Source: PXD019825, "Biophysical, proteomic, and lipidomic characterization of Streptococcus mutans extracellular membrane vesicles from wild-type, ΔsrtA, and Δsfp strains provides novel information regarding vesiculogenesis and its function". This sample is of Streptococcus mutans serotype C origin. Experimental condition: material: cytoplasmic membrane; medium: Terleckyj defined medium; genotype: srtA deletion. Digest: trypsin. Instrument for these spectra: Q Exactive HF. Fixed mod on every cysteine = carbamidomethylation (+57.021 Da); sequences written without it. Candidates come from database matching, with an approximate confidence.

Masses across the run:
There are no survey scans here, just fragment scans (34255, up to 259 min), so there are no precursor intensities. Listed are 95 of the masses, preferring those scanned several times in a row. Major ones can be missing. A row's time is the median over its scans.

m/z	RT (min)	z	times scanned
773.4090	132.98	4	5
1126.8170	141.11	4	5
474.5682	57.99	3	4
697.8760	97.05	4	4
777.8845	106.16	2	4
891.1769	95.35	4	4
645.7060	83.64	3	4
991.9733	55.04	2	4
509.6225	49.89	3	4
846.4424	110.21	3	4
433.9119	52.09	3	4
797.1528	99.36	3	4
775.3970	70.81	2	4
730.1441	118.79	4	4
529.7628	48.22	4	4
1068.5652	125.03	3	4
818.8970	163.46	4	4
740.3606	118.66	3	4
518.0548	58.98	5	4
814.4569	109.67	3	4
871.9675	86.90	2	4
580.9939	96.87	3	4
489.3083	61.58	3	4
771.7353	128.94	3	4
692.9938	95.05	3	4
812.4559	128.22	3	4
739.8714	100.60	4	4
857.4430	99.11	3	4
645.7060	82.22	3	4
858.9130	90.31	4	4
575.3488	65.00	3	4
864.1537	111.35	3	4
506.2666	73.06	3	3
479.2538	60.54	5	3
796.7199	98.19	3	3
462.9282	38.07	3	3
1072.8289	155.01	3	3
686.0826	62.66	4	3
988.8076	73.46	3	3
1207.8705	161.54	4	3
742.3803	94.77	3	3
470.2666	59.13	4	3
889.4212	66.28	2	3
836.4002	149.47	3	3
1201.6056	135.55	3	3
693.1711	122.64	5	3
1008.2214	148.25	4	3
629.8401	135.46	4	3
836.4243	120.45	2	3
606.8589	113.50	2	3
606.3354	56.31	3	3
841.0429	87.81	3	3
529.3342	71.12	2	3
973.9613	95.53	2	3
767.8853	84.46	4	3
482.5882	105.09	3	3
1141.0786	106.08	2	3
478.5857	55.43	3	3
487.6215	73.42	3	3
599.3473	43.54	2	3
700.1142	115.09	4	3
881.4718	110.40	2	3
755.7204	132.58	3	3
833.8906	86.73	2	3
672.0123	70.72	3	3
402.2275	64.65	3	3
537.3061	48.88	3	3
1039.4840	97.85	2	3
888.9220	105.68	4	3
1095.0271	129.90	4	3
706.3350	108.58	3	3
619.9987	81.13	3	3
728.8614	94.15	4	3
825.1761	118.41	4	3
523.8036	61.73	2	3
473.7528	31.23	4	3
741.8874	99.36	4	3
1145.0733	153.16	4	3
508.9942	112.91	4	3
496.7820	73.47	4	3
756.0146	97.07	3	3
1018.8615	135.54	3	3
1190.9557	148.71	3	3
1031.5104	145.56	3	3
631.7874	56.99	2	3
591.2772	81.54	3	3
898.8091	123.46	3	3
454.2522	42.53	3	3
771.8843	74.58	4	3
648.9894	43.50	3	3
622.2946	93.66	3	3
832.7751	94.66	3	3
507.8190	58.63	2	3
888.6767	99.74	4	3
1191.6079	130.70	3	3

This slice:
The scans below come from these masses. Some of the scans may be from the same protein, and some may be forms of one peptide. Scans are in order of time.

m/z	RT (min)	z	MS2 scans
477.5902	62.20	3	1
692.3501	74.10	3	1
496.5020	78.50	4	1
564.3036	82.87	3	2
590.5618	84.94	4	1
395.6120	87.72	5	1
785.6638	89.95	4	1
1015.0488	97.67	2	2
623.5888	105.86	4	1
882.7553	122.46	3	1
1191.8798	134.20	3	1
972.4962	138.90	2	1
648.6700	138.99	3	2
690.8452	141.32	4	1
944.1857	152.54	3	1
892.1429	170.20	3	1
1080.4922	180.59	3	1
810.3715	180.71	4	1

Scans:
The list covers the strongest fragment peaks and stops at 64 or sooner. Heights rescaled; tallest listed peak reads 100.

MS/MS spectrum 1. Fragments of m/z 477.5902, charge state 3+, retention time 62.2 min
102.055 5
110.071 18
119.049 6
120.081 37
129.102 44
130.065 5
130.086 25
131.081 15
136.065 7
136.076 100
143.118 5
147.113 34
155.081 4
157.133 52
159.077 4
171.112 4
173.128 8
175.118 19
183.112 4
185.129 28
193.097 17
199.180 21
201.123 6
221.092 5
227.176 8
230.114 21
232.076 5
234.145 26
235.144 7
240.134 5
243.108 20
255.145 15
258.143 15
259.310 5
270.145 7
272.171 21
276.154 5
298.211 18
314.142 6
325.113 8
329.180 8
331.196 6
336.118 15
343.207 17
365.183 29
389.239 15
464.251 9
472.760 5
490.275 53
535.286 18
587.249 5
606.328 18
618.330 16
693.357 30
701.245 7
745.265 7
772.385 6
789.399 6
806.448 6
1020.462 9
Top hit: AIIIACGNGAFAPR
How sure: confident, 99%
Lower-ranked matches: none
Source protein: Ferredoxin--NADP reductase (SMU_869, Q8DUN5)
Assignments: 490.275 = y4; 157.133 = a2; 120.081 = imm. F; 185.129 = b2; 272.171 = y2; 243.108 = internal-NGA; 175.118 = y1; 298.211 = b3; 343.207 = y3; 618.330 = y6; 255.145 = y2-17; 1020.462 = y10; 789.399 = y8
Probably co-isolated: YGDSTVLSAAVMSK [z=3] - 147.113 = y1; 221.092 = b2; 234.145 = y2; 336.118 = b3; 365.183 = y3; 464.251 = y4; 535.286 = y5; 606.328 = y6; 693.357 = y7

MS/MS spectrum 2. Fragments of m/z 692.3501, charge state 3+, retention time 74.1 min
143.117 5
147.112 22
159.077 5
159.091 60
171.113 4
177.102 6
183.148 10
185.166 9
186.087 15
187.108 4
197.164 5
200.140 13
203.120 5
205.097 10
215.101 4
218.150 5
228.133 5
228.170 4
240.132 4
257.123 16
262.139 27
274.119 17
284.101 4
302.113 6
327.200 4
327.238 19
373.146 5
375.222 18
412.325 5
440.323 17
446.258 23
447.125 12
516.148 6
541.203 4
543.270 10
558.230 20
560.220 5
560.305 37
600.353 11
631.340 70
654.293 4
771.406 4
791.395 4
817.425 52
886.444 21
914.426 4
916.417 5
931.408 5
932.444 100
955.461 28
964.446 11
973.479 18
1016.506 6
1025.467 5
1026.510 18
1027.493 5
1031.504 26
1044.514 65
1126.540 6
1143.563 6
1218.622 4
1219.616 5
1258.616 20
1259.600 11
Top hit: KVVICGGGDSAVDWANALDK
How sure: probable, 90%
Lower-ranked matches: none
Source protein: Ferredoxin--NADP reductase (SMU_869, Q8DUN5)
Assignments: 932.444 = y8; 631.340 = y6; 1044.514 = b11; 159.091 = imm. W; 817.425 = y7; 560.305 = y5; 955.461 = b10-18; 262.139 = y2; 1031.504 = y9; 446.258 = y4; 147.112 = y1; 886.444 = b9; 1258.616 = b13; 327.238 = b3; 375.222 = y3; 1026.510 = b11-18; 973.479 = b10; 440.323 = b4; 274.119 = internal-IC; 257.123 = internal-ANA; 186.087 = internal-AN; 600.353 = b5; 543.270 = y5-17; 1143.563 = b12; 1126.540 = b12-17; 302.113 = internal-DW; 159.077 = internal-SA; 1027.493 = b11-17; 412.325 = a4; 143.117 = internal-AV-28; 171.113 = internal-AV; 187.108 = internal-VD-28; 914.426 = y8-18; 215.101 = internal-VD; 228.170 = b2; 771.406 = b8

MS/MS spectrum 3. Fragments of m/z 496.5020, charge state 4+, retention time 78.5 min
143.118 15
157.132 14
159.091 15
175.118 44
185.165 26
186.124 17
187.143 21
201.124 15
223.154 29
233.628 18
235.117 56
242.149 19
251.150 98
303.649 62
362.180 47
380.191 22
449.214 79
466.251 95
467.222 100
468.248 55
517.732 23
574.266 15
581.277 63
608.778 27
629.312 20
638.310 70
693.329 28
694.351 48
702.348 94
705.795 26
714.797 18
Top hit: no reliable match

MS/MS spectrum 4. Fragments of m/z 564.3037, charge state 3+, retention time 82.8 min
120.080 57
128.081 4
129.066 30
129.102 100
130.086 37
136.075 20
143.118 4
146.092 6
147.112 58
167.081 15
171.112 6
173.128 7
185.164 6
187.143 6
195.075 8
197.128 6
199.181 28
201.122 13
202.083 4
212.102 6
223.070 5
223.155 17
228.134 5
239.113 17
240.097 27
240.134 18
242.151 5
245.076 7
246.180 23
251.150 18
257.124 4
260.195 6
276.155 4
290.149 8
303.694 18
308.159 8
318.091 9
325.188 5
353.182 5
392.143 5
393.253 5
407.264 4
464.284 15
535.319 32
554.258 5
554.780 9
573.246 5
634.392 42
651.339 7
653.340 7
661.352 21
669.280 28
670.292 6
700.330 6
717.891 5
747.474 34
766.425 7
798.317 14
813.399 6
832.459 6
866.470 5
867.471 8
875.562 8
Top hit: QQLSDDEKLVAAFVK
How sure: confident, 99%
Lower-ranked matches: none
Source protein: Diadenylate cyclase (cdaA, A0AAX1K476)
Assignments: 129.102 = y1-18; 147.112 = y1; 120.080 = imm. F; 634.392 = y6; 130.086 = y1-17; 747.474 = y7; 535.319 = y5; 669.280 = b6-18; 240.097 = b2-17; 246.180 = y2; 661.352 = y12(2+); 239.113 = b2-18; 464.284 = y4; 798.317 = b7-18; 201.122 = internal-LS; 318.091 = internal-SDD; 875.562 = y8; 290.149 = internal-AAF; 173.128 = internal-LS-28; 245.076 = internal-DE; 197.128 = y3(2+); 171.112 = internal-VA; 554.258 = b5-18; 717.891 = y13(2+); 353.182 = b3-17; 393.253 = y3; 242.151 = internal-QL; 257.124 = b2; 143.118 = internal-VA-28

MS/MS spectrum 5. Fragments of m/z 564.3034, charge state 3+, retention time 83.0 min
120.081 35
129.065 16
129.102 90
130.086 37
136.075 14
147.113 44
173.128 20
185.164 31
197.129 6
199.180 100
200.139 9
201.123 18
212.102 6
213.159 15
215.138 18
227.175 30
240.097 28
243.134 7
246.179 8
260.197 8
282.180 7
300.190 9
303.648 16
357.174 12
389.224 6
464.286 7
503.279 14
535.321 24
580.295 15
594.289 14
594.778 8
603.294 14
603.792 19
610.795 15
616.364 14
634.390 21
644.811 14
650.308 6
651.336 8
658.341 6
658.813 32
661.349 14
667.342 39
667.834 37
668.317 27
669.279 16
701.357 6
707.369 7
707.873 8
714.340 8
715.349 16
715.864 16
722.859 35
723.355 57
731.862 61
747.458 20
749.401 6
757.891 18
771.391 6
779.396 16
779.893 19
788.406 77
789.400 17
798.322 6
Same precursor as scan 4 and at about the same time. Shared peaks include that scan's y1, y2, y3(2+), y4, y5, y6 and y12(2+).
Top hit: QQLSDDEKLVAAFVK
How sure: confident, 99%
Lower-ranked matches: none
Source protein: Diadenylate cyclase (cdaA, A0AAX1K476)
Assignments: 129.102 = y1-18; 723.355 = b13(2+); 147.113 = y1; 130.086 = y1-17; 120.081 = imm. F; 240.097 = b2-17; 535.321 = y5; 634.390 = y6; 669.279 = b6-18; 661.349 = y12(2+); 246.179 = y2; 464.286 = y4; 197.129 = y3(2+); 798.322 = b7-18

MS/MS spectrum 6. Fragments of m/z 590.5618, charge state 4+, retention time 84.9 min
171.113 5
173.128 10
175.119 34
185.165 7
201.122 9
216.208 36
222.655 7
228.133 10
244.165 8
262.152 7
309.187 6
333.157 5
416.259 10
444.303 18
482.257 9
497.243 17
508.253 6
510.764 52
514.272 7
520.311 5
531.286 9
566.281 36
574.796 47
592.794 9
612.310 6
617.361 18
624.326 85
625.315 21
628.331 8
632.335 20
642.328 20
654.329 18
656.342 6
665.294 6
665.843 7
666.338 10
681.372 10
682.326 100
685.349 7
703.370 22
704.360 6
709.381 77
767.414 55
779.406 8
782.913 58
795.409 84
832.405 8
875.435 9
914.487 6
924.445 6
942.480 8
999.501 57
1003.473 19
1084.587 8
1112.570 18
Top hit: RPQDQGLFGIVQGAGFEDLRR
How sure: confident, 99%
Lower-ranked matches: none
Source protein: Queuine tRNA-ribosyltransferase (tgt, Q8DVZ3)
Assignments: 682.326 = b6; 624.326 = y11(2+); 795.409 = b7; 709.381 = y13(2+); 782.913 = y14(2+); 999.501 = b9; 767.414 = a7; 510.764 = y9(2+); 574.796 = y10(2+); 566.281 = y10-17(2+); 175.119 = y1; 444.303 = y3; 654.329 = a6; 1112.570 = b10; 497.243 = b4; 228.133 = internal-VQ; 875.435 = y7-17; 482.257 = y8(2+); 942.480 = b8; 1084.587 = a10; 222.655 = y3(2+); 665.294 = b6-17; 914.487 = a8; 171.113 = internal-GL; 333.157 = b6-17(2+)

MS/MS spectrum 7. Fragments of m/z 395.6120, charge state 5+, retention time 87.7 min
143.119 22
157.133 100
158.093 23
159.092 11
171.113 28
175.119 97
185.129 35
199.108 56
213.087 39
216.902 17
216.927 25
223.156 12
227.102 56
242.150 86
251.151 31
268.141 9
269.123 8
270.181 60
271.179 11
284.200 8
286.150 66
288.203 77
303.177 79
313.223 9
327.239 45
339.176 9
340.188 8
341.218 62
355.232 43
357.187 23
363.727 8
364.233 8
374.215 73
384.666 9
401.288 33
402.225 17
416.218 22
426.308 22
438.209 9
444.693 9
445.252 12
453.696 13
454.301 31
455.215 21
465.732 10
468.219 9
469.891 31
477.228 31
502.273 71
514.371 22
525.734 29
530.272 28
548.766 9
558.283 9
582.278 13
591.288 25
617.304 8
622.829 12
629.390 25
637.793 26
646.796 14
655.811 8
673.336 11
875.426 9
Top hit: GDFIHDLSLEAFEVLLR
How sure: probable, 90%
Lower-ranked matches: none
Source protein: Diadenylate cyclase (cdaA, A0AAX1K476)
Assignments: 175.119 = y1; 288.203 = y2; 401.288 = y3; 629.390 = y5; 158.093 = y1-17; 673.336 = b12(2+); 271.179 = y2-17

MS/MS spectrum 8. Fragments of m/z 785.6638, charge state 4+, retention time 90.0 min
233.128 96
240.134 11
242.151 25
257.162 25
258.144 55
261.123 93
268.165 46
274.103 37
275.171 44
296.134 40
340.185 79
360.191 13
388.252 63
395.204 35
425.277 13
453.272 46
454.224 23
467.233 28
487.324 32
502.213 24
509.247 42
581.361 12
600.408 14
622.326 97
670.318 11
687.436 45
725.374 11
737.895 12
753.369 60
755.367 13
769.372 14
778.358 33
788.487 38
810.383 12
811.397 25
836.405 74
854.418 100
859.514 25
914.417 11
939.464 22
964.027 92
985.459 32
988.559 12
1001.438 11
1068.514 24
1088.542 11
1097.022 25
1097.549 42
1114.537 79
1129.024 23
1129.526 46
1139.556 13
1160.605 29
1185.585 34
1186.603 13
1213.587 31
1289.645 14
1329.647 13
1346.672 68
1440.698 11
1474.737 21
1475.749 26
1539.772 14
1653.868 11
Top hit: ASHVNIMTPYVPLELKGEGDEATSLVIQK
How sure: confident, 99%
Lower-ranked matches: none
Source protein: a variant or close relative of Ferredoxin--NADP reductase (SMU_869, Q8DUN5)
Assignments: 854.418 = b8; 622.326 = b6; 233.128 = internal-PY-28; 261.123 = internal-PY; 964.027 = y18(2+); 1114.537 = b10; 340.185 = internal-PLE; 836.405 = b8-18; 1346.672 = y13; 388.252 = y3; 753.369 = b7; 258.144 = y2-17; 453.272 = internal-PLEL; 687.436 = y6; 275.171 = y2; 509.247 = b5; 296.134 = b3; 788.487 = y7; 395.204 = b4; 487.324 = y4; 1213.587 = b11; 1160.605 = y11; 467.233 = b9-18(2+); 242.151 = internal-IQ; 257.162 = y2-18; 859.514 = y8; 600.408 = y5; 1289.645 = y12; 360.191 = internal-PYV; 1329.647 = y13-17; 988.559 = y9; 581.361 = internal-PLELK; 737.895 = y14(2+); 725.374 = a7

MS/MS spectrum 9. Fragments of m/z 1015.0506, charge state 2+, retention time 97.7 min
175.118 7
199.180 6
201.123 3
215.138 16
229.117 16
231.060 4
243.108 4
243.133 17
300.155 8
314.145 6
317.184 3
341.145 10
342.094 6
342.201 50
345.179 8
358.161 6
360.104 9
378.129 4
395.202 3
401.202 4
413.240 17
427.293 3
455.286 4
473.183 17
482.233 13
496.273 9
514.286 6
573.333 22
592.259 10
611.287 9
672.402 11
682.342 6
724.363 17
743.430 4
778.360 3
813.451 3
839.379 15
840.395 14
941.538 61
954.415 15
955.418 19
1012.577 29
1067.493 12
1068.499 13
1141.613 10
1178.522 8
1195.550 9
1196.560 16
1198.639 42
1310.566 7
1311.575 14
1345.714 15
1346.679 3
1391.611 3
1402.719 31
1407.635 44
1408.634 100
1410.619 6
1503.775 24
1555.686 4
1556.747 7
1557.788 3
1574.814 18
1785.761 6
Top hit: IDLIATGFGEAPTAVNQAIK
How sure: confident, 99%
Lower-ranked matches: none
Source protein: Ferredoxin--NADP reductase (SMU_869, Q8DUN5)
Assignments: 941.538 = y9; 342.201 = b3; 1198.639 = y12; 1402.719 = y14; 1012.577 = y10; 1503.775 = y15; 573.333 = y5; 1574.814 = y16; 413.240 = internal-DLIA; 229.117 = b2; 1345.714 = y13; 672.402 = y6; 1141.613 = y11; 314.145 = internal-NQA; 455.286 = b4; 201.123 = a2; 1557.788 = y16-17; 813.451 = b8-18; 427.293 = a4
Probably co-isolated: LEDDFPDQLDDLESGYR [z=2] - 175.118 = y1; 243.133 = b2; 358.161 = b3; 395.202 = y3; 473.183 = b4; 482.233 = y4; 724.363 = y6; 954.415 = y8; 1067.493 = y9; 1195.550 = y10; 1407.635 = y12

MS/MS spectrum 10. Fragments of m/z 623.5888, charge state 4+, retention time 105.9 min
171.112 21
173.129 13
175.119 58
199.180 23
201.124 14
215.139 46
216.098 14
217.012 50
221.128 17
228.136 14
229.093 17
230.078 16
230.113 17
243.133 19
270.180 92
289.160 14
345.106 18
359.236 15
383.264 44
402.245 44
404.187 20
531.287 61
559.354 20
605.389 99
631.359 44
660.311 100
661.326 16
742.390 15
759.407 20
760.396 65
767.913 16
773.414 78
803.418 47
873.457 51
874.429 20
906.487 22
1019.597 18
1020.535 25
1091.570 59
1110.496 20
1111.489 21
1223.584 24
Top hit: GVLIITDKHEEVAEAILEELNR
How sure: probable, 90%
Lower-ranked matches: none
Source protein: YitT family protein (IGS65_007270, A0AAX1K177)
Assignments: 270.180 = b3; 773.414 = y6; 531.287 = y4; 175.119 = y1; 803.418 = b15(2+); 383.264 = b4; 402.245 = y3; 767.913 = b14(2+); 289.160 = y2

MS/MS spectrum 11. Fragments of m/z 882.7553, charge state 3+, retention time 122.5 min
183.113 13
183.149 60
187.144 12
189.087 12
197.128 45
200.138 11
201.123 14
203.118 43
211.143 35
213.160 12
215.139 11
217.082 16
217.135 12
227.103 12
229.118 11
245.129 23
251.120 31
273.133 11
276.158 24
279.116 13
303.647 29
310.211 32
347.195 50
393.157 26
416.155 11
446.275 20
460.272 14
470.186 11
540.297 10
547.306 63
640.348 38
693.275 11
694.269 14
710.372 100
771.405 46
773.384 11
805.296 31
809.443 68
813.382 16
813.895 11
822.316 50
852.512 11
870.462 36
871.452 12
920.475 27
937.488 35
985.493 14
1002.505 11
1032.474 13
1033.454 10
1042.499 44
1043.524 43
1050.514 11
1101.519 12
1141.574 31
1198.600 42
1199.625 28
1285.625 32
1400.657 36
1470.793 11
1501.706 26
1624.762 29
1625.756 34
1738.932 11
Top hit: FMNWDQPILTDSGGFQVYSLAEK
How sure: confident, 99%
Lower-ranked matches: none
Source protein: Queuine tRNA-ribosyltransferase (tgt, Q8DVZ3)
Assignments: 710.372 = y6; 809.443 = y7; 547.306 = y5; 183.149 = internal-PI-28; 822.316 = b6; 347.195 = y3; 197.128 = internal-LT-18; 1198.600 = y11; 1400.657 = y13; 937.488 = y8; 211.143 = internal-PI; 1285.625 = y12; 251.120 = a2; 805.296 = b6-17; 1141.574 = y10; 920.475 = y8-17; 393.157 = b3; 1501.706 = y14; 276.158 = y2; 217.082 = internal-TD; 201.123 = internal-SL; 694.269 = b5; 460.272 = y4; 279.116 = b2; 1032.474 = b8; 183.113 = internal-SL-18; 187.144 = internal-LT-28; 189.087 = internal-TD-28; 215.139 = internal-LT; 416.155 = internal-NWD; 540.297 = internal-PILTD

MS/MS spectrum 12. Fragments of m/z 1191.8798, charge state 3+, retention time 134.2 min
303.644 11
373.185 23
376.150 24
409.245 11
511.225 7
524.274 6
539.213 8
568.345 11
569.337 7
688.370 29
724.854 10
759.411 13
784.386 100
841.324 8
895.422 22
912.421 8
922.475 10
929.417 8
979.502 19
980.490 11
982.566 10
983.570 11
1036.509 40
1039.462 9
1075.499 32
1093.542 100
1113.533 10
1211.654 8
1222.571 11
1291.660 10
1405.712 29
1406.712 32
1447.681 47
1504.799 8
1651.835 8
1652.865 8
Top hit: AISIQNNLGSDIMMSFDECPQFYQPYDYVK
How sure: possible, 60%
Lower-ranked matches: none
Source protein: Queuine tRNA-ribosyltransferase (tgt, Q8DVZ3), if the peptide is right
Assignments: 784.386 = y6; 1447.681 = y11; 1075.499 = y8; 376.150 = internal-PYD; 373.185 = internal-PQF; 895.422 = y7-17; 1222.571 = y9; 409.245 = y3; 1113.533 = b11; 539.213 = internal-PYDY; 524.274 = y4

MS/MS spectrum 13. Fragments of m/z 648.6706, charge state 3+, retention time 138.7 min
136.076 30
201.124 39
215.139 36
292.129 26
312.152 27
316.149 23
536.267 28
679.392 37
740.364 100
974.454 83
Top hit: ELSLDSLIVSFGFSTSNK
How sure: possible, 60%
Lower-ranked matches: none
Source protein: Ferredoxin--NADP reductase (SMU_869, Q8DUN5), if the peptide is right
Assignments: 740.364 = y7; 974.454 = y9; 201.124 = internal-LS; 215.139 = a2; 536.267 = y5; 312.152 = b3-18; 292.129 = internal-SFG; 316.149 = internal-SLD

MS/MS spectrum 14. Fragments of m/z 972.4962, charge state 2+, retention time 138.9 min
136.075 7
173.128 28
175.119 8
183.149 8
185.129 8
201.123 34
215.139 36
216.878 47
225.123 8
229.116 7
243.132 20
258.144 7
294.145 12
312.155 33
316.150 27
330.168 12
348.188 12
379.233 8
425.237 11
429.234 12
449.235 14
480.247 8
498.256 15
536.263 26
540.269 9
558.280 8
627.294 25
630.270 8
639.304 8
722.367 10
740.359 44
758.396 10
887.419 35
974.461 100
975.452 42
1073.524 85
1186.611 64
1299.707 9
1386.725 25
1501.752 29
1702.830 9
Top hit: ELSLDSLIVSFGFSTSNK
How sure: probable, 90%
Lower-ranked matches: none
Source protein: Ferredoxin--NADP reductase (SMU_869, Q8DUN5)
Assignments: 974.461 = y9; 1073.524 = y10; 1186.611 = y11; 740.359 = y7; 215.139 = a2; 887.419 = y8; 201.123 = internal-LS; 312.155 = b3-18; 1501.752 = y14; 173.128 = internal-LS-28; 316.150 = internal-SLD; 536.263 = y5; 1386.725 = y13; 627.294 = b6-18; 243.132 = b2; 449.235 = y4; 429.234 = internal-LSLD; 330.168 = b3; 348.188 = y3; 425.237 = b4-18; 758.396 = b7; 540.269 = b5-18; 1299.707 = y12; 558.280 = b5; 225.123 = b2-18; 229.116 = internal-LD

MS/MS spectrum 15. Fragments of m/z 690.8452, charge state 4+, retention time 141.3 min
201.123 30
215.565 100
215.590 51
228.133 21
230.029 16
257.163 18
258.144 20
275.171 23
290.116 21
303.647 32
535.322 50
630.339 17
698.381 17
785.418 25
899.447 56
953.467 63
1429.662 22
Top hit: MNSLLATVITGMVTDENANSYFIQK
How sure: probable, 90%
Lower-ranked matches: none
Source protein: S1 RNA-binding domain-containing protein (IGS65_000640, A0AAX1K3U7)
Assignments: 953.467 = y8-17; 899.447 = y7; 535.322 = y4; 201.123 = internal-SL; 785.418 = y6; 275.171 = y2; 1429.662 = y12; 290.116 = internal-TGM; 258.144 = y2-17; 257.163 = y2-18; 698.381 = y5; 630.339 = b6

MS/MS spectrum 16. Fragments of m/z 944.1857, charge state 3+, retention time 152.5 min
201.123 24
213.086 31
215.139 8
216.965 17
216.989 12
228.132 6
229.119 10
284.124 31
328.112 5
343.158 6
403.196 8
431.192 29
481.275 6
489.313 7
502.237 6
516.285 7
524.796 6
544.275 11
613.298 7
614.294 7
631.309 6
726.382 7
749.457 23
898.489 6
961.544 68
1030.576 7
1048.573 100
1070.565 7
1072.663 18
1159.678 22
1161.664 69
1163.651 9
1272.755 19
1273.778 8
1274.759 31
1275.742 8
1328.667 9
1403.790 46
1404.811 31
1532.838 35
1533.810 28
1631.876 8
Top hit: LDPDAFISILNVEEIISPDFIVSKR
How sure: probable, 90%
Lower-ranked matches: none
Source protein: YitT family protein (IGS65_007270, A0AAX1K177)
Assignments: 1048.573 = y9; 1161.664 = y10; 961.544 = y8; 1403.790 = y12; 1532.838 = y13; 284.124 = internal-PDA; 1274.759 = y11; 213.086 = internal-DP; 431.192 = internal-PDAF; 201.123 = a2; 749.457 = y6; 544.275 = internal-PDAFI; 229.119 = b2; 1631.876 = y14; 1030.576 = y9-18; 516.285 = y9-17(2+); 489.313 = y4; 631.309 = internal-PDAFIS; 228.132 = internal-LN; 524.796 = y9(2+); 343.158 = internal-NVE; 481.275 = y8(2+); 328.112 = internal-DPD

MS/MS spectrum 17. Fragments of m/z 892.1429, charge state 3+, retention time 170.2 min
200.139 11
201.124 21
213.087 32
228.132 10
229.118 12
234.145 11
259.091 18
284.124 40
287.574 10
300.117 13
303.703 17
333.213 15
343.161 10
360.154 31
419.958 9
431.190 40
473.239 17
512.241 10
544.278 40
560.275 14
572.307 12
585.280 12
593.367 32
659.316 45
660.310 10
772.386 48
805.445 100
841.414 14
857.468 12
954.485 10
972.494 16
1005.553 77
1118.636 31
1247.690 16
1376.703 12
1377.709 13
Relative to scan 16, the neutral mass is about 156.13 Da lighter. Shared peaks include scan 16's b2. Shifted by that mass: scan 16's y10 to 1005.553 (y9 here), y11 to 1118.636 (y10 here), y13 to 1376.703 (y12 here).
Top hit: LDPDAFISILNVEEIISPDFIVSK
How sure: confident, 99%
Lower-ranked matches: none
Source protein: YitT family protein (IGS65_007270, A0AAX1K177)
Assignments: 805.445 = y7; 1005.553 = y9; 772.386 = b7; 659.316 = b6; 544.278 = internal-PDAFI; 284.124 = internal-PDA; 431.190 = internal-PDAF; 213.087 = internal-DP; 593.367 = y5; 1118.636 = y10; 360.154 = internal-PDF; 201.124 = a2; 259.091 = internal-EE; 473.239 = internal-PDFI; 1247.690 = y11; 972.494 = b9; 333.213 = y3; 841.414 = b8-18; 1377.709 = y12 iso1; 300.117 = internal-SPD; 572.307 = internal-PDFIV; 229.118 = b2; 1376.703 = y12; 234.145 = y2; 200.139 = internal-LN-28; 954.485 = b9-18; 343.161 = internal-NVE; 512.241 = b5; 228.132 = internal-LN

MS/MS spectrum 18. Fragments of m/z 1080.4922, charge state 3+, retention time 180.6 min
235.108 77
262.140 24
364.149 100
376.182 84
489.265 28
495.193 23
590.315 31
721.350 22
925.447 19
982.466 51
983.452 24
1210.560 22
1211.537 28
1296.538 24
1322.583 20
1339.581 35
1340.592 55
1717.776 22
Top hit: SFEMLENDAQMILTYLENN[Deamidated]GGFMTLNDK
How sure: likely, 75%
Lower-ranked matches: SFEMLENDAQMILTYLEN[Deamidated]NGGFMTLNDK (unlikely, 20%)
Source protein: S1 RNA-binding domain-containing protein (IGS65_000640, A0AAX1K3U7)
Assignments, taking the likeliest candidate: 364.149 = b3; 376.182 = y3; 235.108 = b2; 1340.592 = y12; 982.466 = y9; 590.315 = y5; 489.265 = y4; 1211.537 = y11; 1296.538 = b11; 262.140 = y2; 495.193 = b4; 721.350 = y6; 1717.776 = y15; 1322.583 = y12-18; 925.447 = y8

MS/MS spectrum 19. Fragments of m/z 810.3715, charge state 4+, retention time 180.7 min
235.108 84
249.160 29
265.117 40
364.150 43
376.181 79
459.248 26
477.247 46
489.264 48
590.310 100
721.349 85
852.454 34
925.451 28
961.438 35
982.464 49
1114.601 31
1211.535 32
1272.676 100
Top hit: SFEMLENDAQMILTYLENNGGFMTLNDK
How sure: probable, 90%
Lower-ranked matches: none
Source protein: S1 RNA-binding domain-containing protein (IGS65_000640, A0AAX1K3U7)
Assignments: 590.310 = y5; 721.349 = y6; 235.108 = b2; 376.181 = y3; 982.464 = y9; 489.264 = y4; 364.150 = b3; 265.117 = internal-TY; 925.451 = y8

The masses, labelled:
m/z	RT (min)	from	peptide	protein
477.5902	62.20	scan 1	AIIIACGNGAFAPR	SMU_869
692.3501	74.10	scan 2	KVVICGGGDSAVDWANALDK	SMU_869
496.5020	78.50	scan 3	unlabelled	-
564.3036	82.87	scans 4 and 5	QQLSDDEKLVAAFVK	cdaA
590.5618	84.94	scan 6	RPQDQGLFGIVQGAGFEDLRR	tgt
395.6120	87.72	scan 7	GDFIHDLSLEAFEVLLR	cdaA
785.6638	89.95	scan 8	ASHVNIMTPYVPLELKGEGDEATSLVIQK	a variant or close relative of SMU_869
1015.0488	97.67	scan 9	IDLIATGFGEAPTAVNQAIK	SMU_869
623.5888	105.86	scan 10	GVLIITDKHEEVAEAILEELNR	YitT family protein (A0AAX1K177)
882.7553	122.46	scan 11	FMNWDQPILTDSGGFQVYSLAEK	tgt
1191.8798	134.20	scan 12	AISIQNNLGSDIMMSFDECPQFYQPYDYVK (uncertain)	tgt, if the peptide is right
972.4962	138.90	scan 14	ELSLDSLIVSFGFSTSNK	SMU_869
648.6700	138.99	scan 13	ELSLDSLIVSFGFSTSNK (uncertain)	SMU_869, if the peptide is right
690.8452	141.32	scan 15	MNSLLATVITGMVTDENANSYFIQK	S1 RNA-binding domain-containing protein (A0AAX1K3U7)
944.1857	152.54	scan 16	LDPDAFISILNVEEIISPDFIVSKR	YitT family protein (A0AAX1K177)
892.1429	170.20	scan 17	LDPDAFISILNVEEIISPDFIVSK	YitT family protein (A0AAX1K177)
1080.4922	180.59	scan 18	SFEMLENDAQMILTYLENN[Deamidated]GGFMTLNDK (site uncertain)	S1 RNA-binding domain-containing protein (A0AAX1K3U7)
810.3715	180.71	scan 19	SFEMLENDAQMILTYLENNGGFMTLNDK	S1 RNA-binding domain-containing protein (A0AAX1K3U7)

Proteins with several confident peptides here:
- Scans 1, 2, 8, 9 and 14: 5 peptides of Ferredoxin--NADP reductase (SMU_869, Q8DUN5) or of its close relatives. Scan 13 may belong here too.
- Scans 4, 5 and 7: 2 peptides of Diadenylate cyclase (cdaA, A0AAX1K476). These scans cover residues 114-128 and 244-260 of its 284 residues.
- Scans 6 and 11: 2 peptides of Queuine tRNA-ribosyltransferase (tgt, Q8DVZ3). These scans cover residues 86-108 and 182-202 of its 380 residues. Scan 12 may belong here too.
- Scans 10, 16 and 17: 3 peptides of YitT family protein (IGS65_007270, A0AAX1K177). These scans cover residues 202-223 and 261-285 of its 292 residues.
- Scans 15, 18 and 19: 2 peptides of S1 RNA-binding domain-containing protein (IGS65_000640, A0AAX1K3U7). These scans cover residues 1-25 and 217-244 of its 286 residues.